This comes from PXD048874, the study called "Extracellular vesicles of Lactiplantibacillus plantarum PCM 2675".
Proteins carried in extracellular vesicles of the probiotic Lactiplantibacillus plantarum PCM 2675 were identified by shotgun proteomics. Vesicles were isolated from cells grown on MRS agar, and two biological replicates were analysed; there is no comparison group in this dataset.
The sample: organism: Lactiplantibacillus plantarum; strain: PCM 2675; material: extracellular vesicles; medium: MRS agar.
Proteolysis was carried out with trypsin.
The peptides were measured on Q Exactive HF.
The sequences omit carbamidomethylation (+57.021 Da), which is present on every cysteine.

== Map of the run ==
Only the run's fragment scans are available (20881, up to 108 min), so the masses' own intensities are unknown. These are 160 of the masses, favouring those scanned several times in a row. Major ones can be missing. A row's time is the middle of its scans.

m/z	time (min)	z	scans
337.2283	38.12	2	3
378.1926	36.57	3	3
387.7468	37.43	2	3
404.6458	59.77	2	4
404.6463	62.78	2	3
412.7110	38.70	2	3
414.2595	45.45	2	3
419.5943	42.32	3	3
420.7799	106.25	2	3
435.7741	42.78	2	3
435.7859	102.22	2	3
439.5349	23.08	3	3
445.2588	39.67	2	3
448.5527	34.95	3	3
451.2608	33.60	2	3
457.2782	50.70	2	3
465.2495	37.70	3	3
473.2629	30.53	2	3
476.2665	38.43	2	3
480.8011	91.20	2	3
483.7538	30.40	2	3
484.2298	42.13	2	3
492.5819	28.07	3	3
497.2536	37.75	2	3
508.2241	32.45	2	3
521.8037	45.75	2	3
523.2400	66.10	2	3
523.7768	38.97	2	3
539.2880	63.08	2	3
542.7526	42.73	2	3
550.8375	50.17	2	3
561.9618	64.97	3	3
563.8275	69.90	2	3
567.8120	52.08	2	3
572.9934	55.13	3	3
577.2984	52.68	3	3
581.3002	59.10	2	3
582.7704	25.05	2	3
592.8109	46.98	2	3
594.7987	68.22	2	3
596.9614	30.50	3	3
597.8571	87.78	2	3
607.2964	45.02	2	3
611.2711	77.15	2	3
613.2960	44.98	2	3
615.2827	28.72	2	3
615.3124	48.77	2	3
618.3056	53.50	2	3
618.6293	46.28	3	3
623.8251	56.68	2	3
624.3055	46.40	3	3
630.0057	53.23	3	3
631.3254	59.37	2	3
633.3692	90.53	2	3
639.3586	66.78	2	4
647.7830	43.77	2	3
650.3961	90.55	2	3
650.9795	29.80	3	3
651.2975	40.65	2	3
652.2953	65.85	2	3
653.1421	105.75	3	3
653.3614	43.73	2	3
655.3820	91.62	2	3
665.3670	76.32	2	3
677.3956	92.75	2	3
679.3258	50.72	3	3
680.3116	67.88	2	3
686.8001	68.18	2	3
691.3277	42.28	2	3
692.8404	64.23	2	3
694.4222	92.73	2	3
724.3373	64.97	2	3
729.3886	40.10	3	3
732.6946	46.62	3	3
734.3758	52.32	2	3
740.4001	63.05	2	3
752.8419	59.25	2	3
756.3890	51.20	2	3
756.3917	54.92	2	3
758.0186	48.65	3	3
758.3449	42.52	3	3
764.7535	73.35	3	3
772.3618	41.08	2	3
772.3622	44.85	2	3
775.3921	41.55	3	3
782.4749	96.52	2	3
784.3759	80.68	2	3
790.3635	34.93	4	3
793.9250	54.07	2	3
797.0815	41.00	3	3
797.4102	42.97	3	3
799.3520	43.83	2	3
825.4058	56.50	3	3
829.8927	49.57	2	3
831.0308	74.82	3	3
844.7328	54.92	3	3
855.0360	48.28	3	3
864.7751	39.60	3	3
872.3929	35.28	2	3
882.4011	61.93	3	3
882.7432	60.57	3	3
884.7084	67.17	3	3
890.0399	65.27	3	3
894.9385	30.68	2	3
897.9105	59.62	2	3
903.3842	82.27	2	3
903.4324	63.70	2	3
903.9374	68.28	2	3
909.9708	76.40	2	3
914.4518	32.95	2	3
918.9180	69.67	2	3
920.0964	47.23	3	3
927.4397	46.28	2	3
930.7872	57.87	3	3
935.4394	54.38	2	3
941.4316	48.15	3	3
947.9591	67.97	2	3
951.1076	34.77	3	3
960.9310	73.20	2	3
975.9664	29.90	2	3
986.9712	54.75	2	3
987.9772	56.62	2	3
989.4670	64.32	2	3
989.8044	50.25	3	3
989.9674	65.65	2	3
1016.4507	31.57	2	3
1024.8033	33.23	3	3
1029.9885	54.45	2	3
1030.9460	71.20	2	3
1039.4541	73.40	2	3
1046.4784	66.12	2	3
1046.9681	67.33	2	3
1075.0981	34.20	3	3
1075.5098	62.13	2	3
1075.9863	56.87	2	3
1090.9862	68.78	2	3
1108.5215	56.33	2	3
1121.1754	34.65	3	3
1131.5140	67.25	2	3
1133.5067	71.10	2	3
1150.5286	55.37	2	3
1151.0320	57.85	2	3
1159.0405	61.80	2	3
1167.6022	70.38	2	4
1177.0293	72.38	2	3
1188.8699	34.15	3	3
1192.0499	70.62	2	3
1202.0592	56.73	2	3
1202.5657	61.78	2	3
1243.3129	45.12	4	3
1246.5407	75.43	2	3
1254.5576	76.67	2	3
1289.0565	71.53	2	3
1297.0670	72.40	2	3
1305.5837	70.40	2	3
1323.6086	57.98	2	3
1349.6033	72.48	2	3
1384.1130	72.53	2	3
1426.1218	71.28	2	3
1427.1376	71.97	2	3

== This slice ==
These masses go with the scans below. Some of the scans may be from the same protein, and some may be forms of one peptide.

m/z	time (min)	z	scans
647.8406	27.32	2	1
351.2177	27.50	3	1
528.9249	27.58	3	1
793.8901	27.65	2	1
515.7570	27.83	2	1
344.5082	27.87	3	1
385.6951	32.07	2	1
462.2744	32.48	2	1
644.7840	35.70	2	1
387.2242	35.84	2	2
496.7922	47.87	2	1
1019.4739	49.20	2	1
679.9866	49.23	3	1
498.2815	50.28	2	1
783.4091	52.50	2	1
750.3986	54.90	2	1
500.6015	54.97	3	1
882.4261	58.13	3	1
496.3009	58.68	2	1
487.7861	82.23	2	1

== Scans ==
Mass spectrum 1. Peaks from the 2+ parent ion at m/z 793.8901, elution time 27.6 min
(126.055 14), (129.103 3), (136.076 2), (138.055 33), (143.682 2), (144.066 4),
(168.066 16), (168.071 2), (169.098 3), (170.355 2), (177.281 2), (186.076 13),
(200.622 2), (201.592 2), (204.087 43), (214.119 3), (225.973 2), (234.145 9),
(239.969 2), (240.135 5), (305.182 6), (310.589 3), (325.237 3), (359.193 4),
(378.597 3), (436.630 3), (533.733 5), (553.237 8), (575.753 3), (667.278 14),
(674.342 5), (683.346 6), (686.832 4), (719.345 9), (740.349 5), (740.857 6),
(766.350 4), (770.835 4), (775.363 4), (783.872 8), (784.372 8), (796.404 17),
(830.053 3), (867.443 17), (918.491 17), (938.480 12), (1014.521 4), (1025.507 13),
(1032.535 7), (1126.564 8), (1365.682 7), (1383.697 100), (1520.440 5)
Sequence: VNSDHNPSNTTLASK isolated at M+2 (very likely)
Marked peaks: 129.103: y1-H2O, 214.119: b2, 234.145: y2, 305.182: y3, 359.193: y7-NH3++, 533.733: b10++, 553.237: b5, 667.278: b6, 784.372: precursor-NH3++, 918.491: y9, 1014.521: y10-H2O, 1032.535: y10

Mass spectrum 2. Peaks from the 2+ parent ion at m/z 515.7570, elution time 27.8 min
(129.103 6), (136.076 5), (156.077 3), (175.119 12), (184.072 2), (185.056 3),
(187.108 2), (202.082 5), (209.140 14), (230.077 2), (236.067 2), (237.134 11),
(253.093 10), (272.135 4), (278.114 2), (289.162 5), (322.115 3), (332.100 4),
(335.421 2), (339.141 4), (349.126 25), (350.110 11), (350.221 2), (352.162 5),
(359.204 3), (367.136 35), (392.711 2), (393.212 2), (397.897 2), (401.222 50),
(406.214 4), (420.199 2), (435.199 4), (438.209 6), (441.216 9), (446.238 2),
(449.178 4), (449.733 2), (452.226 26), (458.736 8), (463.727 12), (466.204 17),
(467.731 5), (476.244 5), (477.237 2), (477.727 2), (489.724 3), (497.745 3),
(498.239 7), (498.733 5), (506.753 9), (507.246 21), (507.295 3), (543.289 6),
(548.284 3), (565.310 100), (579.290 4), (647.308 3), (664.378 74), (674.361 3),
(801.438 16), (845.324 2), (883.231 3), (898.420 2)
Sequence: NDHVIYNR (near certain)
Marked peaks: 136.076: imm Y, 175.119: y1, 202.082: a2, 209.140: internal HV-CO, 230.077: b2, 237.134: internal HV, 253.093: internal DH, 272.135: y2-NH3, 278.114: internal YN, 289.162: y2, 339.141: a3, 349.126: b3-H2O, 350.110: b3-NH3, 350.221: internal HVI, 352.162: internal DHV, 367.136: b3, 392.711: y6-NH3++, 401.222: y6++, 435.199: y3-NH3, 438.209: a4, 449.178: b4-NH3, 449.733: y7-H2O++, 452.226: y3, 458.736: y7++, 466.204: b4, 506.753: precursor-H2O++, 507.246: precursor-NH3++, 548.284: y4-NH3, 565.310: y4, 579.290: b5, 664.378: y5, 801.438: y6

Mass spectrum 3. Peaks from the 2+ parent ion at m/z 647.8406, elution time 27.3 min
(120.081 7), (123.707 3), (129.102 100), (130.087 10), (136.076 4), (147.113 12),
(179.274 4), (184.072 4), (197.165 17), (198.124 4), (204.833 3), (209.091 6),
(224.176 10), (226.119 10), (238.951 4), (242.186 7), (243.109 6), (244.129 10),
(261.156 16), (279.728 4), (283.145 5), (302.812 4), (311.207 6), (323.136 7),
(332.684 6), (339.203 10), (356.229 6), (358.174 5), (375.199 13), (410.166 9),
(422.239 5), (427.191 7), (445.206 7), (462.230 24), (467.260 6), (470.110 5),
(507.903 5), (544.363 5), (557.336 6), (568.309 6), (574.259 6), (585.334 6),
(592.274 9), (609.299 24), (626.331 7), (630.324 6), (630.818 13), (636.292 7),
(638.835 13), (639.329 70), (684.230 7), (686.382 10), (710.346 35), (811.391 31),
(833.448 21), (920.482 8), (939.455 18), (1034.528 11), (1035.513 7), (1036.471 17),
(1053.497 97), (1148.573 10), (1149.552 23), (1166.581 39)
Sequence: KINQTTFSNNK (near certain)
Marked peaks: 120.081: imm F, 129.102: y1-H2O, 130.087: y1-NH3, 147.113: y1, 224.176: b2-H2O, 242.186: b2, 243.109: internal NQ, 244.129: y2-NH3, 261.156: y2, 339.203: b3-NH3, 356.229: b3, 358.174: y3-NH3, 375.199: y3, 445.206: y4-NH3, 462.230: y4, 467.260: b4-NH3, 557.336: a5, 568.309: b5-NH3, 585.334: b5, 592.274: y5-NH3, 609.299: y5, 638.835: precursor-H2O++, 639.329: precursor-NH3++, 686.382: b6, 710.346: y6, 811.391: y7, 833.448: b7, 920.482: b8, 939.455: y8, 1034.528: b9, 1036.471: y9-NH3, 1053.497: y9, 1148.573: b10, 1149.552: y10-NH3, 1166.581: y10

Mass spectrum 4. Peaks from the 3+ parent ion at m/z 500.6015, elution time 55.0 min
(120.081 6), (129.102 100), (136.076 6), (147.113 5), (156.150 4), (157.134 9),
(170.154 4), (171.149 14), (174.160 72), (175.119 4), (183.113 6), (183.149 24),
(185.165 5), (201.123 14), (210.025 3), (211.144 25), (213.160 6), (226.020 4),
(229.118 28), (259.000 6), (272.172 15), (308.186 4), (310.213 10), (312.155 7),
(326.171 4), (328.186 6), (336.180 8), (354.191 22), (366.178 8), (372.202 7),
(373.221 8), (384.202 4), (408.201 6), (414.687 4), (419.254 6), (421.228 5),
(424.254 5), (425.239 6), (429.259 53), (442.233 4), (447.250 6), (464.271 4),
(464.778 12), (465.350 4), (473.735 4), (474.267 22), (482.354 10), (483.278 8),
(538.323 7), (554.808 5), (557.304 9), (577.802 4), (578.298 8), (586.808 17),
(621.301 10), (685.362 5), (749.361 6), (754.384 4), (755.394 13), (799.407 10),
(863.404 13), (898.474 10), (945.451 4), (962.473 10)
Sequence: LDVPLVNQM[Oxidation]TTPR (near certain)
Marked peaks: 175.119: y1, 201.123: a2, 229.118: b2, 272.172: y2, 310.213: internal VPL, 312.155: internal DVP, 328.186: b3, 366.178: y6-H2O++, 373.221: y3, 424.254: internal PLVN, 425.239: b4, 474.267: y4, 538.323: b5, 554.808: y10-CH4SO++, 557.304: y5-CH4SO, 577.802: y10-H2O++, 578.298: y10-NH3++, 586.808: y10++, 621.301: y5, 685.362: y6-CH4SO, 749.361: y6, 799.407: y7-CH4SO, 863.404: y7, 898.474: y8-CH4SO, 945.451: y8-NH3, 962.473: y8

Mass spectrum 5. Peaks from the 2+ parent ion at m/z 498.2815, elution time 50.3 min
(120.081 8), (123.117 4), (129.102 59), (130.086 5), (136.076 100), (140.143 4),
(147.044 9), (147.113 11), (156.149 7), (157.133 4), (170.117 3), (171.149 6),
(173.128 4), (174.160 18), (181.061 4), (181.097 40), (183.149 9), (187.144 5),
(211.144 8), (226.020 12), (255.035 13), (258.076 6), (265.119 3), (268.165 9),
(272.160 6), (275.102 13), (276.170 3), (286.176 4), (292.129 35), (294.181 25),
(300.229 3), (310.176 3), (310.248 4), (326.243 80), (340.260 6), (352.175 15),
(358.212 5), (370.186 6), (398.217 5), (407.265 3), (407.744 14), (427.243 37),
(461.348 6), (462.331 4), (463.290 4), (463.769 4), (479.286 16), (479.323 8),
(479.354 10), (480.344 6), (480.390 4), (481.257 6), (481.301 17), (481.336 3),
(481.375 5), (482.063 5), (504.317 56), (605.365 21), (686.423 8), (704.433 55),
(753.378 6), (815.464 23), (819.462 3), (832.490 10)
Sequence: YQVTPIFK (near certain)
Marked peaks: 120.081: imm F, 129.102: y1-H2O, 130.086: y1-NH3, 136.076: imm Y, 147.113: y1, 183.149: internal PI-CO, 211.144: internal PI, 275.102: b2-NH3, 276.170: y2-H2O, 292.129: b2, 294.181: y2, 358.212: internal PIF, 407.265: y3, 407.744: y7-H2O++, 504.317: y4, 605.365: y5, 686.423: y6-H2O, 704.433: y6, 815.464: y7-NH3, 832.490: y7

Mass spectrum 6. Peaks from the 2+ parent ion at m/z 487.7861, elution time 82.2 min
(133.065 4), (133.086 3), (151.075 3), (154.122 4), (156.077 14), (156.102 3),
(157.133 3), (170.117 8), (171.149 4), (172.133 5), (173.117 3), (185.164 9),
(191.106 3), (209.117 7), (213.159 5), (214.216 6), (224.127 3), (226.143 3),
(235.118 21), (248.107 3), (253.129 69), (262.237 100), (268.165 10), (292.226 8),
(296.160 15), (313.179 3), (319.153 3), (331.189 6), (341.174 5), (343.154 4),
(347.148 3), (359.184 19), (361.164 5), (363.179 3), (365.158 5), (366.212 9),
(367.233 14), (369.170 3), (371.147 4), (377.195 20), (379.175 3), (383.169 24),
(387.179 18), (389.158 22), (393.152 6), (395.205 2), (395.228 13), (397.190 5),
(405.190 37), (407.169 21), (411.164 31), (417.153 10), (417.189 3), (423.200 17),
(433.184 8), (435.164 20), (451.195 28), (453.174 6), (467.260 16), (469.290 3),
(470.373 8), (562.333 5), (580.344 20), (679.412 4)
Sequence: [Gln->pyro-Glu]-QAIVLTLPH (near certain)
Marked peaks: 156.077: y1, 235.118: y2-H2O, 253.129: y2, 268.165: a3, 296.160: b3, 366.212: y3, 367.233: a4, 395.228: b4, 467.260: y4, 562.333: y5-H2O, 580.344: y5, 679.412: y6

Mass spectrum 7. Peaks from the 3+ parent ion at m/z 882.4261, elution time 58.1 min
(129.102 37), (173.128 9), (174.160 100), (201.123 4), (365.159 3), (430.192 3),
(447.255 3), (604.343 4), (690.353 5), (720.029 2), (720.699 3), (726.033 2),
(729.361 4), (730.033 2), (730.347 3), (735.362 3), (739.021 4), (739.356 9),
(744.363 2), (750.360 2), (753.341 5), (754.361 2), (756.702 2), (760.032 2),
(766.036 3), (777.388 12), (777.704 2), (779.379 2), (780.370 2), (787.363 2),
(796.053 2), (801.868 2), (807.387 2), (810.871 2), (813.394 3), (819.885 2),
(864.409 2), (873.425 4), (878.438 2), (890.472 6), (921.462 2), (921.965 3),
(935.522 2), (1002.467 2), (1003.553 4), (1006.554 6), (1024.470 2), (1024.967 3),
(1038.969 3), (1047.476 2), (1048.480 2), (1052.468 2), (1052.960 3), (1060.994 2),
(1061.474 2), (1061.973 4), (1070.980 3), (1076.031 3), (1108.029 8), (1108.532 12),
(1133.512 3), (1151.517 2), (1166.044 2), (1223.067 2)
Sequence: SLNDPEM[Oxidation]TTYENQVAAYLKESPK isolated at M+1 (toss-up); SLNDPEM[Oxidation]TTYEN[Deamidated]QVAAYLKESPK (long shot)
Marked peaks (top candidate): 129.102: y1-H2O, 173.128: a2, 201.123: b2, 430.192: b4, 921.462: y16++, 921.965: y16++ isotope, 935.522: y8, 1006.554: y9, 1076.031: y19-CH4SO++, 1108.029: y19++, 1108.532: y19++ isotope

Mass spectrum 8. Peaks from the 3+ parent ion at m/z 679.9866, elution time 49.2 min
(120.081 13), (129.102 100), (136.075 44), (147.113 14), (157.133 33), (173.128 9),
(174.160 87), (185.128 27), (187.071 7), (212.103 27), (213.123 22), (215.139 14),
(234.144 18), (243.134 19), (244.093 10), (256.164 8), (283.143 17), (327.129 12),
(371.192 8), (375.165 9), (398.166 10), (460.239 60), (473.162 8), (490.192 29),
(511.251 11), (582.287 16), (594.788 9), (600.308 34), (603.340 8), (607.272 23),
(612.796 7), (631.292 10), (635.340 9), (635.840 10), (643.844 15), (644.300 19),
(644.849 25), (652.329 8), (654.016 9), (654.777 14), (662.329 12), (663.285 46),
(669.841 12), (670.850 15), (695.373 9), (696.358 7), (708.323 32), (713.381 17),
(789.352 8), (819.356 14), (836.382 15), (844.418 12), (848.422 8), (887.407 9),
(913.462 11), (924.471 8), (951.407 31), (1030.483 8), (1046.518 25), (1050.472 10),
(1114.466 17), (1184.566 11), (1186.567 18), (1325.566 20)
Sequence: ALADQTLPNYDQTM[Oxidation]PESK (toss-up); ALADQTIPNYDQTM[Oxidation]PESK (toss-up)
Marked peaks (top candidate): 129.102: y1-H2O, 136.075: imm Y, 147.113: y1, 157.133: a2, 185.128: b2, 187.071: internal AD, 212.103: internal PN, 215.139: internal TL, 234.144: y2, 244.093: internal DQ, 256.164: b3, 371.192: b4, 375.165: internal PNY, 460.239: y4, 490.192: internal PNYD, 582.287: b6-H2O, 607.272: y5, 631.292: y11-CH4SO++, 654.777: y11-NH3++, 663.285: y11++, 695.373: b7-H2O, 696.358: b7-NH3, 708.323: y6, 713.381: b7, 819.356: y7-NH3, 836.382: y7, 887.407: y8-CH4SO, 924.471: b9, 951.407: y8, 1050.472: y9-CH4SO, 1114.466: y9, 1184.566: b11-H2O, 1325.566: y11

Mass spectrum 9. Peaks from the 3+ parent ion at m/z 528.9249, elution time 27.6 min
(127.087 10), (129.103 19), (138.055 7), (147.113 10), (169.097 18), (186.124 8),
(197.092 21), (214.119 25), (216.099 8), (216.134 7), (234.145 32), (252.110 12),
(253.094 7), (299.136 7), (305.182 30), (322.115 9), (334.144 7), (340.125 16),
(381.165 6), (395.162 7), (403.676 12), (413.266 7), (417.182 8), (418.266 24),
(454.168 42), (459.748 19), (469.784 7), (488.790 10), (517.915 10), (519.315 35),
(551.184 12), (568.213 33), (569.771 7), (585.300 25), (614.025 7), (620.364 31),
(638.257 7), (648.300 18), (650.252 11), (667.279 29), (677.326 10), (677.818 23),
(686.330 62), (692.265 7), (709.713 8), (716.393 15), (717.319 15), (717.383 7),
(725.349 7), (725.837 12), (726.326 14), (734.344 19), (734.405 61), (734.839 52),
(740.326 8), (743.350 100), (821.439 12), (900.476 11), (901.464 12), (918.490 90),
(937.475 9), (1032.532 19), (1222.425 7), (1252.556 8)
Sequence: VNSDHNPSNTTLASK (near certain)
Marked peaks: 129.103: y1-H2O, 147.113: y1, 186.124: a2, 197.092: b2-NH3, 214.119: b2, 216.099: internal NT, 216.134: y2-H2O, 234.145: y2, 252.110: internal HN, 253.094: internal DH, 299.136: internal NPS, 305.182: y3, 322.115: internal SDH-H2O, 334.144: b6++, 340.125: internal SDH, 417.182: b8-H2O++, 418.266: y4, 454.168: internal NSDH, 459.748: y9++, 519.315: y5, 585.300: y11++, 620.364: y6, 650.252: b6-NH3, 667.279: b6, 677.326: y13-H2O++, 677.818: y13-NH3++, 686.330: y13++, 716.393: y7-H2O, 717.383: y7-NH3, 734.344: y14-H2O++, 734.405: y7, 734.839: y14-NH3++, 743.350: y14++, 821.439: y8, 900.476: y9-H2O, 901.464: y9-NH3, 918.490: y9, 1032.532: y10

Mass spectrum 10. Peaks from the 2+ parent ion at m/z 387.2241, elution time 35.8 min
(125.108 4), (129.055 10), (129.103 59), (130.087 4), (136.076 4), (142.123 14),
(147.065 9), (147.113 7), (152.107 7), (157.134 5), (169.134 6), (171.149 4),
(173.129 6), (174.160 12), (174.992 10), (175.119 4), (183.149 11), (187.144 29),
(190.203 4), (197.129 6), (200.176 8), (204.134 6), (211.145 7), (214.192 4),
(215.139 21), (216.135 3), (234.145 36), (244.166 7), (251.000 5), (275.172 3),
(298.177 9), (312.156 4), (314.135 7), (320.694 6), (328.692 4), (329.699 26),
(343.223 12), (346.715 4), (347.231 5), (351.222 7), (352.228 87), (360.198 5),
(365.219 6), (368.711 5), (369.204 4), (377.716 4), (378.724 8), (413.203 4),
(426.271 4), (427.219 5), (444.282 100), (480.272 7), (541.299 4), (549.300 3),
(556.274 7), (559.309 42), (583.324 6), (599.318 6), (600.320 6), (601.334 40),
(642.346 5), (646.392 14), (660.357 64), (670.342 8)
Sequence: LTDPISK (near certain)
Marked peaks: 129.103: y1-H2O, 130.087: y1-NH3, 147.113: y1, 183.149: internal PI-CO, 187.144: a2, 197.129: b2-H2O, 211.145: internal PI, 215.139: b2, 216.135: y2-H2O, 234.145: y2, 298.177: internal PIS, 312.156: b3-H2O, 314.135: internal TDP, 347.231: y3, 413.203: internal DPIS, 426.271: y4-H2O, 427.219: b4, 444.282: y4, 541.299: y5-H2O, 559.309: y5, 642.346: y6-H2O, 660.357: y6

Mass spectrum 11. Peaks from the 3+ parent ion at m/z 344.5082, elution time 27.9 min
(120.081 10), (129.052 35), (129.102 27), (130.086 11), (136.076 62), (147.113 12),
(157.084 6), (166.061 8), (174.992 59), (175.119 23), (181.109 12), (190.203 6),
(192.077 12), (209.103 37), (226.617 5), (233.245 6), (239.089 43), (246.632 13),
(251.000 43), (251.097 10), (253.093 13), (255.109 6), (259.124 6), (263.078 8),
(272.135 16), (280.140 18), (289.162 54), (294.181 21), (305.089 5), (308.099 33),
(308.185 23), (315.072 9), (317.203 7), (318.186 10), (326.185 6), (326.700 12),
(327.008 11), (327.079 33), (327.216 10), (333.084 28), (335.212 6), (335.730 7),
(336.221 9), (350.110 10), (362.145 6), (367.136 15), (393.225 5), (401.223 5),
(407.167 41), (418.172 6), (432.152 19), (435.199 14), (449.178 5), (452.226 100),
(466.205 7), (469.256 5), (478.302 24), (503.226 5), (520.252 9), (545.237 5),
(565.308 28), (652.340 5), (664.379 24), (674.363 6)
Sequence: NDHVIYNR isolated at M+1 (near certain)
Marked peaks: 136.076: imm Y, 175.119: y1, 226.617: y3++, 272.135: y2-NH3, 289.162: y2, 350.110: b3-NH3, 367.136: b3, 401.223: y6++, 435.199: y3-NH3, 449.178: b4-NH3, 452.226: y3, 466.205: b4, 565.308: y4, 664.379: y5

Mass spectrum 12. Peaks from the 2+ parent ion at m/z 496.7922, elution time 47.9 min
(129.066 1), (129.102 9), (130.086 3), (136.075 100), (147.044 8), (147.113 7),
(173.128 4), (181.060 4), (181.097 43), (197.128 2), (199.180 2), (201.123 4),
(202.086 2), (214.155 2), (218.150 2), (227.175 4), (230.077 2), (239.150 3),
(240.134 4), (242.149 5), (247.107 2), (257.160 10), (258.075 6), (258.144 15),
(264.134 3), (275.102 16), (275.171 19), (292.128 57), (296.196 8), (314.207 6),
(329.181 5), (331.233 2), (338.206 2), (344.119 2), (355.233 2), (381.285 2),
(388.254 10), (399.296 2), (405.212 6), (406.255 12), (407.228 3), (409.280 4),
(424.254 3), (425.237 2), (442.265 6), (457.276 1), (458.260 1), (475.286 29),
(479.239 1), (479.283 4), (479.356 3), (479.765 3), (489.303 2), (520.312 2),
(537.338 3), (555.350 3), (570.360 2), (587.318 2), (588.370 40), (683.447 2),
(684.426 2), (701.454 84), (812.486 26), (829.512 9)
Sequence: YQILSIQK (near certain)
Marked peaks: 129.102: y1-H2O, 130.086: y1-NH3, 136.075: imm Y, 147.113: y1, 173.128: internal LS-CO, 199.180: internal IL-CO, 201.123: internal LS, 214.155: internal QI-CO, 227.175: internal IL, 242.149: internal QI, 257.160: y2-H2O, 258.144: y2-NH3, 264.134: a2, 275.102: b2-NH3, 275.171: y2, 292.128: b2, 296.196: internal ILS-H2O, 314.207: internal ILS, 329.181: internal SIQ, 355.233: internal QIL, 388.254: y3, 405.212: b3, 406.255: y7-H2O++, 442.265: internal QILS, 457.276: y4-H2O, 458.260: y4-NH3, 475.286: y4, 570.360: y5-H2O, 587.318: b5-H2O, 588.370: y5, 683.447: y6-H2O, 684.426: y6-NH3, 701.454: y6, 812.486: y7-NH3, 829.512: y7

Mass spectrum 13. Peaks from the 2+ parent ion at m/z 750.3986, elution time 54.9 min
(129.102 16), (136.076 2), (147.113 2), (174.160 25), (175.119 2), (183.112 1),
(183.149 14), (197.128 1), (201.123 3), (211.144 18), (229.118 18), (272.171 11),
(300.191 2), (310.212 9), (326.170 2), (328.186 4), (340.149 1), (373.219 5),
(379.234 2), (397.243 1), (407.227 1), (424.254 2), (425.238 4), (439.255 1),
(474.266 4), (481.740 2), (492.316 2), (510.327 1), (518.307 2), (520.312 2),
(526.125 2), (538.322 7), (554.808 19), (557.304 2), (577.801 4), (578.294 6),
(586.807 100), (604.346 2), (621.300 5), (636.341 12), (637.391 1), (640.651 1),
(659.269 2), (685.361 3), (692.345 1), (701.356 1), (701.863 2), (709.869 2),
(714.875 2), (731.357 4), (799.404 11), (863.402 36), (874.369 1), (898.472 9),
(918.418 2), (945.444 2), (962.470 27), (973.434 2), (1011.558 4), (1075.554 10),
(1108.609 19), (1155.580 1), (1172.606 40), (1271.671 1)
Same neutral mass as scan 4, in a different charge state and at about the same time. The peaks in common include that scan's y1, y2, y3, y4, y5, y7, y8 and y10++.
Sequence: LDVPLVNQM[Oxidation]TTPR (near certain)
Marked peaks: 175.119: y1, 183.149: internal PL-CO, 197.128: internal VP, 201.123: a2, 211.144: internal PL, 229.118: b2, 272.171: y2, 300.191: a3, 310.212: internal VPL, 328.186: b3, 373.219: y3, 397.243: a4, 407.227: b4-H2O, 424.254: internal PLVN, 425.238: b4, 474.266: y4, 481.740: y8++, 510.327: a5, 520.312: b5-H2O, 538.322: b5, 554.808: y10-CH4SO++, 557.304: y5-CH4SO, 577.801: y10-H2O++, 578.294: y10-NH3++, 586.807: y10++, 604.346: y11-CH4SO++, 621.300: y5, 636.341: y11++, 637.391: b6, 685.361: y6-CH4SO, 799.404: y7-CH4SO, 863.402: y7, 898.472: y8-CH4SO, 945.444: y8-NH3, 962.470: y8, 1011.558: y9-CH4SO, 1075.554: y9, 1108.609: y10-CH4SO, 1155.580: y10-NH3, 1172.606: y10, 1271.671: y11

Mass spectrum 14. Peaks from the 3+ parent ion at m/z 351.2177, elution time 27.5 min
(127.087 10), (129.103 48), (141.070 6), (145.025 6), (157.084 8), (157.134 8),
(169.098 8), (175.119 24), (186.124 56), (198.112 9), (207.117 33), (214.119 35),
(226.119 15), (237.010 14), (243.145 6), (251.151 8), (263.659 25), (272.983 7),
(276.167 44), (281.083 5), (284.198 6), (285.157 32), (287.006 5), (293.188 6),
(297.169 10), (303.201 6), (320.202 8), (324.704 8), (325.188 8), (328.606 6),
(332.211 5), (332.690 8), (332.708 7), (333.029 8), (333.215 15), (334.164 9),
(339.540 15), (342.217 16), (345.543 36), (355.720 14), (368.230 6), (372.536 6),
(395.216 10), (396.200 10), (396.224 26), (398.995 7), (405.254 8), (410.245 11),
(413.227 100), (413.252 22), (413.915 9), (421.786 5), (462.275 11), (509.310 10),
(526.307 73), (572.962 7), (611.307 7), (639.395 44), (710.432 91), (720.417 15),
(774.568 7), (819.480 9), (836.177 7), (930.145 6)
Sequence: KNVAILHTR (near certain)
Marked peaks: 175.119: y1, 186.124: internal NV-CO, 198.112: y3-H2O++, 207.117: y3++, 214.119: internal NV, 226.119: b2-NH3, 243.145: b2, 251.151: internal LH, 263.659: y4++, 276.167: y2, 284.198: internal VAI, 285.157: internal NVA, 320.202: y5++, 325.188: b3-NH3, 342.217: b3, 345.543: precursor-NH3+++, 355.720: y6++, 395.216: y3-H2O, 396.200: y3-NH3, 396.224: b4-NH3, 405.254: y7++, 413.227: y3, 413.252: b4, 462.275: y8++, 509.310: b5-NH3, 526.307: y4, 639.395: y5, 710.432: y6

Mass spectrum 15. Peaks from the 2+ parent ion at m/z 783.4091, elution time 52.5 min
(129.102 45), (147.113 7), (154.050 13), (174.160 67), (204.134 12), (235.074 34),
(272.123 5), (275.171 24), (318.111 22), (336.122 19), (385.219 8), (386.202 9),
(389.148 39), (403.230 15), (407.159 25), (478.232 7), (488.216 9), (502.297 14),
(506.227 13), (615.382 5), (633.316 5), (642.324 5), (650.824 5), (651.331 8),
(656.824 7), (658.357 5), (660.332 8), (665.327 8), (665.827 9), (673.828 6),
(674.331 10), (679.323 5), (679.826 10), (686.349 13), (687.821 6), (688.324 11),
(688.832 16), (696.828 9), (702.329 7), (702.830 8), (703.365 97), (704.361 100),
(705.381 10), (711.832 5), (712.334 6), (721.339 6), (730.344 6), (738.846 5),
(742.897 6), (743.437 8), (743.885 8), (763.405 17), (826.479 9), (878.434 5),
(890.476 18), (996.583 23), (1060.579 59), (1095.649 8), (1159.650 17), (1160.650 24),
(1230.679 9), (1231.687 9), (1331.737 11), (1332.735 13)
Sequence: SM[Oxidation]TAVGIM[Oxidation]QLVQAGK (very likely)
Marked peaks: 129.102: y1-H2O, 147.113: y1, 204.134: y2, 235.074: b2, 272.123: b3-CH4SO, 275.171: y3, 318.111: b3-H2O, 336.122: b3, 385.219: y4-H2O, 386.202: y4-NH3, 389.148: b4-H2O, 403.230: y4, 407.159: b4, 478.232: a5, 488.216: b5-H2O, 502.297: y5, 506.227: b5, 615.382: y6, 743.437: y7, 826.479: y8-CH4SO, 890.476: y8, 996.583: y10-CH4SO, 1060.579: y10, 1095.649: y11-CH4SO, 1159.650: y11, 1160.650: y11 isotope, 1230.679: y12, 1231.687: y12 isotope, 1331.737: y13, 1332.735: y13 isotope

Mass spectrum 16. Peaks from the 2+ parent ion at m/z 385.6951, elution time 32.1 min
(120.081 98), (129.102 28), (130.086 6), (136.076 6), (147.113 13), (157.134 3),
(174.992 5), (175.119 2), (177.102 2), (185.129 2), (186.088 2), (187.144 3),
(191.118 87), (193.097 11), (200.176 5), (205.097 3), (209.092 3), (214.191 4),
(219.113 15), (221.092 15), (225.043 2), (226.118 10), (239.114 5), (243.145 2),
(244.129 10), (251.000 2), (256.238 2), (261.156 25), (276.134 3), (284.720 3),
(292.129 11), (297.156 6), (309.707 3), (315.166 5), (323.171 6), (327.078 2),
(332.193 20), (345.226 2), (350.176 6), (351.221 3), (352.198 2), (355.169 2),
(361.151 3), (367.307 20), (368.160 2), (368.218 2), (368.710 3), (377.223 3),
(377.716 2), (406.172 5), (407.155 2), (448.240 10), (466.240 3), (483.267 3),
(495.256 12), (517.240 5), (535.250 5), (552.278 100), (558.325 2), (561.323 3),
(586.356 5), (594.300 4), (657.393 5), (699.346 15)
Sequence: AFGYANK (near certain)
Marked peaks: 120.081: imm F, 129.102: y1-H2O, 130.086: y1-NH3, 136.076: imm Y, 147.113: y1, 177.102: internal FG-CO, 186.088: internal AN, 191.118: a2, 193.097: internal GY-CO, 205.097: internal FG, 219.113: b2, 221.092: internal GY, 243.145: y2-H2O, 244.129: y2-NH3, 261.156: y2, 276.134: b3, 292.129: internal GYA, 315.166: y3-NH3, 332.193: y3, 350.176: y6++, 368.160: internal FGY, 406.172: internal GYAN, 495.256: y4, 535.250: y5-NH3, 552.278: y5, 699.346: y6

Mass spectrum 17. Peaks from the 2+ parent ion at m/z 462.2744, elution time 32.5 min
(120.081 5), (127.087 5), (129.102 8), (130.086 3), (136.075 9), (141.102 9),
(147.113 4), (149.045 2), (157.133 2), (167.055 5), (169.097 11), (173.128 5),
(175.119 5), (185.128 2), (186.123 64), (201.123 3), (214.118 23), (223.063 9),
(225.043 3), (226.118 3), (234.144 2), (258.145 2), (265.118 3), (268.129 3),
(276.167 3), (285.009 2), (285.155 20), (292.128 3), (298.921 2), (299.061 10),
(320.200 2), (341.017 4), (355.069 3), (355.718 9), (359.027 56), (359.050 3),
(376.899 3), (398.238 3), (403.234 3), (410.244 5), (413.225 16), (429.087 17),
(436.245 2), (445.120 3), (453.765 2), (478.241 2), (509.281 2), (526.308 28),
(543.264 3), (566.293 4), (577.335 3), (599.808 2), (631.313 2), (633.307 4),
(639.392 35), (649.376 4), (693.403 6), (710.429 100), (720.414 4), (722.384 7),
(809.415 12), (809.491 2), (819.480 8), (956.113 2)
Against scan 14, this peptide measures about 128.10 Da lighter. Shared peaks include scan 14's y1, y2, y3, y4, y5, y5++, y6 and y6++. Moved by the same mass: scan 14's b3 to 214.118 (b2 here), b4 to 285.155 (b3 here).
Sequence: NVAILHTR (near certain)
Marked peaks: 157.133: internal AI-CO, 175.119: y1, 185.128: internal AI, 186.123: a2, 214.118: b2, 268.129: b3-NH3, 276.167: y2, 285.155: b3, 320.200: y5++, 355.718: y6++, 398.238: b4, 413.225: y3, 453.765: precursor-NH3++, 509.281: y4-NH3, 526.308: y4, 639.392: y5, 693.403: y6-NH3, 710.429: y6, 809.491: y7
Probable co-eluting peptide: ISGVYQAGK, 2+, precursor 461.75. Ions: 147.113: y1, 201.123: b2, 258.145: b3, 566.293: y5, 722.384: y7, 809.415: y8

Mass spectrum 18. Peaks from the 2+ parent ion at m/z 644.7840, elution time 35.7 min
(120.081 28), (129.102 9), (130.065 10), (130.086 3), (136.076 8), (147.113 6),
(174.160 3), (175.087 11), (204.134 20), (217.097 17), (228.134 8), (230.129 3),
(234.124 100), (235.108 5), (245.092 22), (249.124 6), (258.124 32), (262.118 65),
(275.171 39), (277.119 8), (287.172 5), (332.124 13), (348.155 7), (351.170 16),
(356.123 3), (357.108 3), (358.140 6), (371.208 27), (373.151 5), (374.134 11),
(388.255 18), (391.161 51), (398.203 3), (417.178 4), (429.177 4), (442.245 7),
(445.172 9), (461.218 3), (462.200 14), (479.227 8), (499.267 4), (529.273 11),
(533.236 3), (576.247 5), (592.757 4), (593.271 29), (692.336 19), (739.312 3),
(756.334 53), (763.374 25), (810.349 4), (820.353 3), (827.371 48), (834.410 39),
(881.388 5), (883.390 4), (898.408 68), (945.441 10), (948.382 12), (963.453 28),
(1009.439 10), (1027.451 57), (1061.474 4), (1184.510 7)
Sequence: NFEAAYNQM[Oxidation]GK (near certain)
Marked peaks: 120.081: imm F, 129.102: y1-H2O, 130.086: y1-NH3, 136.076: imm Y, 147.113: y1, 204.134: y2, 234.124: a2, 235.108: internal AY, 245.092: b2-NH3, 249.124: internal FE-CO, 262.118: b2, 277.119: internal FE, 287.172: y3-CH4SO, 348.155: internal FEA, 351.170: y3, 373.151: b3-H2O, 374.134: b3-NH3, 391.161: b3, 445.172: b4-NH3, 461.218: y4-H2O, 462.200: b4, 479.227: y4, 529.273: y5-CH4SO, 533.236: b5, 576.247: y5-NH3, 593.271: y5, 692.336: y6-CH4SO, 739.312: y6-NH3, 756.334: y6, 763.374: y7-CH4SO, 810.349: b7, 827.371: y7, 834.410: y8-CH4SO, 881.388: y8-NH3, 898.408: y8, 963.453: y9-CH4SO, 1009.439: y9-H2O, 1027.451: y9

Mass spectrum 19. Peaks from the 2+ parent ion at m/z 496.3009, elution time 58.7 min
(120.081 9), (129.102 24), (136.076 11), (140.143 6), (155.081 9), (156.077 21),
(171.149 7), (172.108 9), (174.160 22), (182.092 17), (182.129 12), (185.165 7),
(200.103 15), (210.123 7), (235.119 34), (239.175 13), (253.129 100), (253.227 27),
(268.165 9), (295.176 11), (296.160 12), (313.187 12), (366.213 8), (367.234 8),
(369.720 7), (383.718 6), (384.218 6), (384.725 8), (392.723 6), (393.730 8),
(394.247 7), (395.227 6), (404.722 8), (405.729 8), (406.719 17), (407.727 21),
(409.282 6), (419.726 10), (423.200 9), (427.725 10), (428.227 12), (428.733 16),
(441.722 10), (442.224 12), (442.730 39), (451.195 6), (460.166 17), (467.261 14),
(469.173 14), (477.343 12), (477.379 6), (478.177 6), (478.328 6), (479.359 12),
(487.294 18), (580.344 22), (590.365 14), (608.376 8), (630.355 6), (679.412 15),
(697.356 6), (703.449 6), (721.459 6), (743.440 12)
Against scan 6, the neutral mass is about 17.03 Da heavier. Shared peaks include scan 6's y1, y2, y3, y4, y5 and y6. Shifted by that mass: that scan's b3 to 313.187.
Sequence: QAIVLTLPH (near certain)
Marked peaks: 156.077: y1, 172.108: a2, 182.092: b2-H2O, 200.103: b2, 235.119: y2-H2O, 253.129: y2, 295.176: b3-H2O, 296.160: b3-NH3, 313.187: b3, 366.213: y3, 394.247: b4-H2O, 395.227: b4-NH3, 467.261: y4, 487.294: precursor-H2O++, 580.344: y5, 608.376: b6-H2O, 679.412: y6, 721.459: b7-H2O

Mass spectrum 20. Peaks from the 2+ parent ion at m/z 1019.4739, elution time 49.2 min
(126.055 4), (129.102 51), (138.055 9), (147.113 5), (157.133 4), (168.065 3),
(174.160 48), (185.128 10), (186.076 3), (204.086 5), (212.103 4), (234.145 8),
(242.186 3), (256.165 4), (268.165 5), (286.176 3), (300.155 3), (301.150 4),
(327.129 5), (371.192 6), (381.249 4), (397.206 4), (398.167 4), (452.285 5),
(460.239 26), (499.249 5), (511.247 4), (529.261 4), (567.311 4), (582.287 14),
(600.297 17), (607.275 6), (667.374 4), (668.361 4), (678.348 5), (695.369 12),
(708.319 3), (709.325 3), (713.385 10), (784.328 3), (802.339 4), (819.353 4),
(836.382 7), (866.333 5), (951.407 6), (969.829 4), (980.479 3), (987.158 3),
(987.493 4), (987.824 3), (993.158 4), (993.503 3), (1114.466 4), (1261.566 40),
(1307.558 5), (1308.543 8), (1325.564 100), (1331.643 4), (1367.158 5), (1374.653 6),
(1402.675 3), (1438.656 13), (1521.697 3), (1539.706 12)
Sequence: ALADQTLPNYDQTM[Oxidation]PESK (toss-up); ALADQTIPNYDQTM[Oxidation]PESK (toss-up)
Marked peaks (top candidate): 129.102: y1-H2O, 147.113: y1, 157.133: a2, 185.128: b2, 212.103: internal PN, 234.145: y2, 256.165: b3, 300.155: internal LAD, 371.192: b4, 460.239: y4, 499.249: b5, 582.287: b6-H2O, 600.297: b6, 607.275: y5, 695.369: b7-H2O, 708.319: y6, 713.385: b7, 819.353: y7-NH3, 836.382: y7, 951.407: y8, 1114.466: y9, 1261.566: y11-CH4SO, 1307.558: y11-H2O, 1308.543: y11-NH3, 1325.564: y11, 1374.653: y12-CH4SO, 1438.656: y12, 1521.697: y13-H2O, 1539.706: y13

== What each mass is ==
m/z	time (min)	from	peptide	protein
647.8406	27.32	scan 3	KINQTTFSNNK	Beta-lactamase family protein (A0AAX1KD67)
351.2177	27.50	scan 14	KNVAILHTR	Beta-lactamase family protein (A0AAX1KD67)
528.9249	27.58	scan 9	VNSDHNPSNTTLASK	DNA-entry nuclease (A0A151G936)
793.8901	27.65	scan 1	VNSDHNPSNTTLASK isolated at M+2	DNA-entry nuclease (A0A151G936)
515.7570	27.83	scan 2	NDHVIYNR	Beta-lactamase family protein (A0AAX1KD67)
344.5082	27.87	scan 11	NDHVIYNR isolated at M+1	Beta-lactamase family protein (A0AAX1KD67)
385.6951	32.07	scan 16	AFGYANK	Beta-lactamase family protein (A0AAX1KD67)
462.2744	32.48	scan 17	NVAILHTR	Beta-lactamase family protein (A0AAX1KD67)
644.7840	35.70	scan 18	NFEAAYNQM[Oxidation]GK	Peptidase C39-like domain-containing protein (A0AAW3RGD9)
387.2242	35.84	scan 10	LTDPISK	Beta-lactamase family protein (A0AAX1KD67)
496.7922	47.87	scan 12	YQILSIQK	Beta-lactamase family protein (A0AAX1KD67)
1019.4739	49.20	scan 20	ALADQTLPNYDQTM[Oxidation]PESK (I or L uncertain)	Beta-lactamase family protein (A0AAX1KD67)
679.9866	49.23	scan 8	ALADQTLPNYDQTM[Oxidation]PESK (I or L uncertain)	Beta-lactamase family protein (A0AAX1KD67)
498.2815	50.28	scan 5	YQVTPIFK	DNA-entry nuclease (A0A151G936)
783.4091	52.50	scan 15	SM[Oxidation]TAVGIM[Oxidation]QLVQAGK	Beta-lactamase family protein (A0AAX1KD67)
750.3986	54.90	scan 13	LDVPLVNQM[Oxidation]TTPR	Peptidase C39-like domain-containing protein (A0AAW3RGD9)
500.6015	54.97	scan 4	LDVPLVNQM[Oxidation]TTPR	Peptidase C39-like domain-containing protein (A0AAW3RGD9)
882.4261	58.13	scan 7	SLNDPEM[Oxidation]TTYENQVAAYLKESPK isolated at M+1 (uncertain)	DNA-entry nuclease (A0A151G936), if the peptide is right
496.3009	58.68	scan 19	QAIVLTLPH	Peptidase C39-like domain-containing protein (A0AAW3RGD9)
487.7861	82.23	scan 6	[Gln->pyro-Glu]-QAIVLTLPH	Peptidase C39-like domain-containing protein (A0AAW3RGD9)

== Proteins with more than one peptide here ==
- Scans 1, 5 and 9: 2 peptides of DNA-entry nuclease (Lp19_2098, A0A151G936, Lactiplantibacillus plantarum). These scans cover residues 125-139 and 271-278 of its 325 residues. Scan 7 may belong here too.
- Scans 2, 3, 8, 10, 11, 12, 14, 15, 16, 17 and 20: 9 peptides of Beta-lactamase family protein (AVR83_12530, A0AAX1KD67, Lactiplantibacillus plantarum). These scans cover residues 64-74, 98-112, 124-146, 149-155, 267-284 and 319-327 of its 397 residues.
- Scans 4, 6, 13, 18 and 19: 3 peptides of Peptidase C39-like domain-containing protein (NAB2_0929, A0AAW3RGD9, Lactiplantibacillus plantarum). These scans cover residues 64-76 and 237-256 of its 256 residues.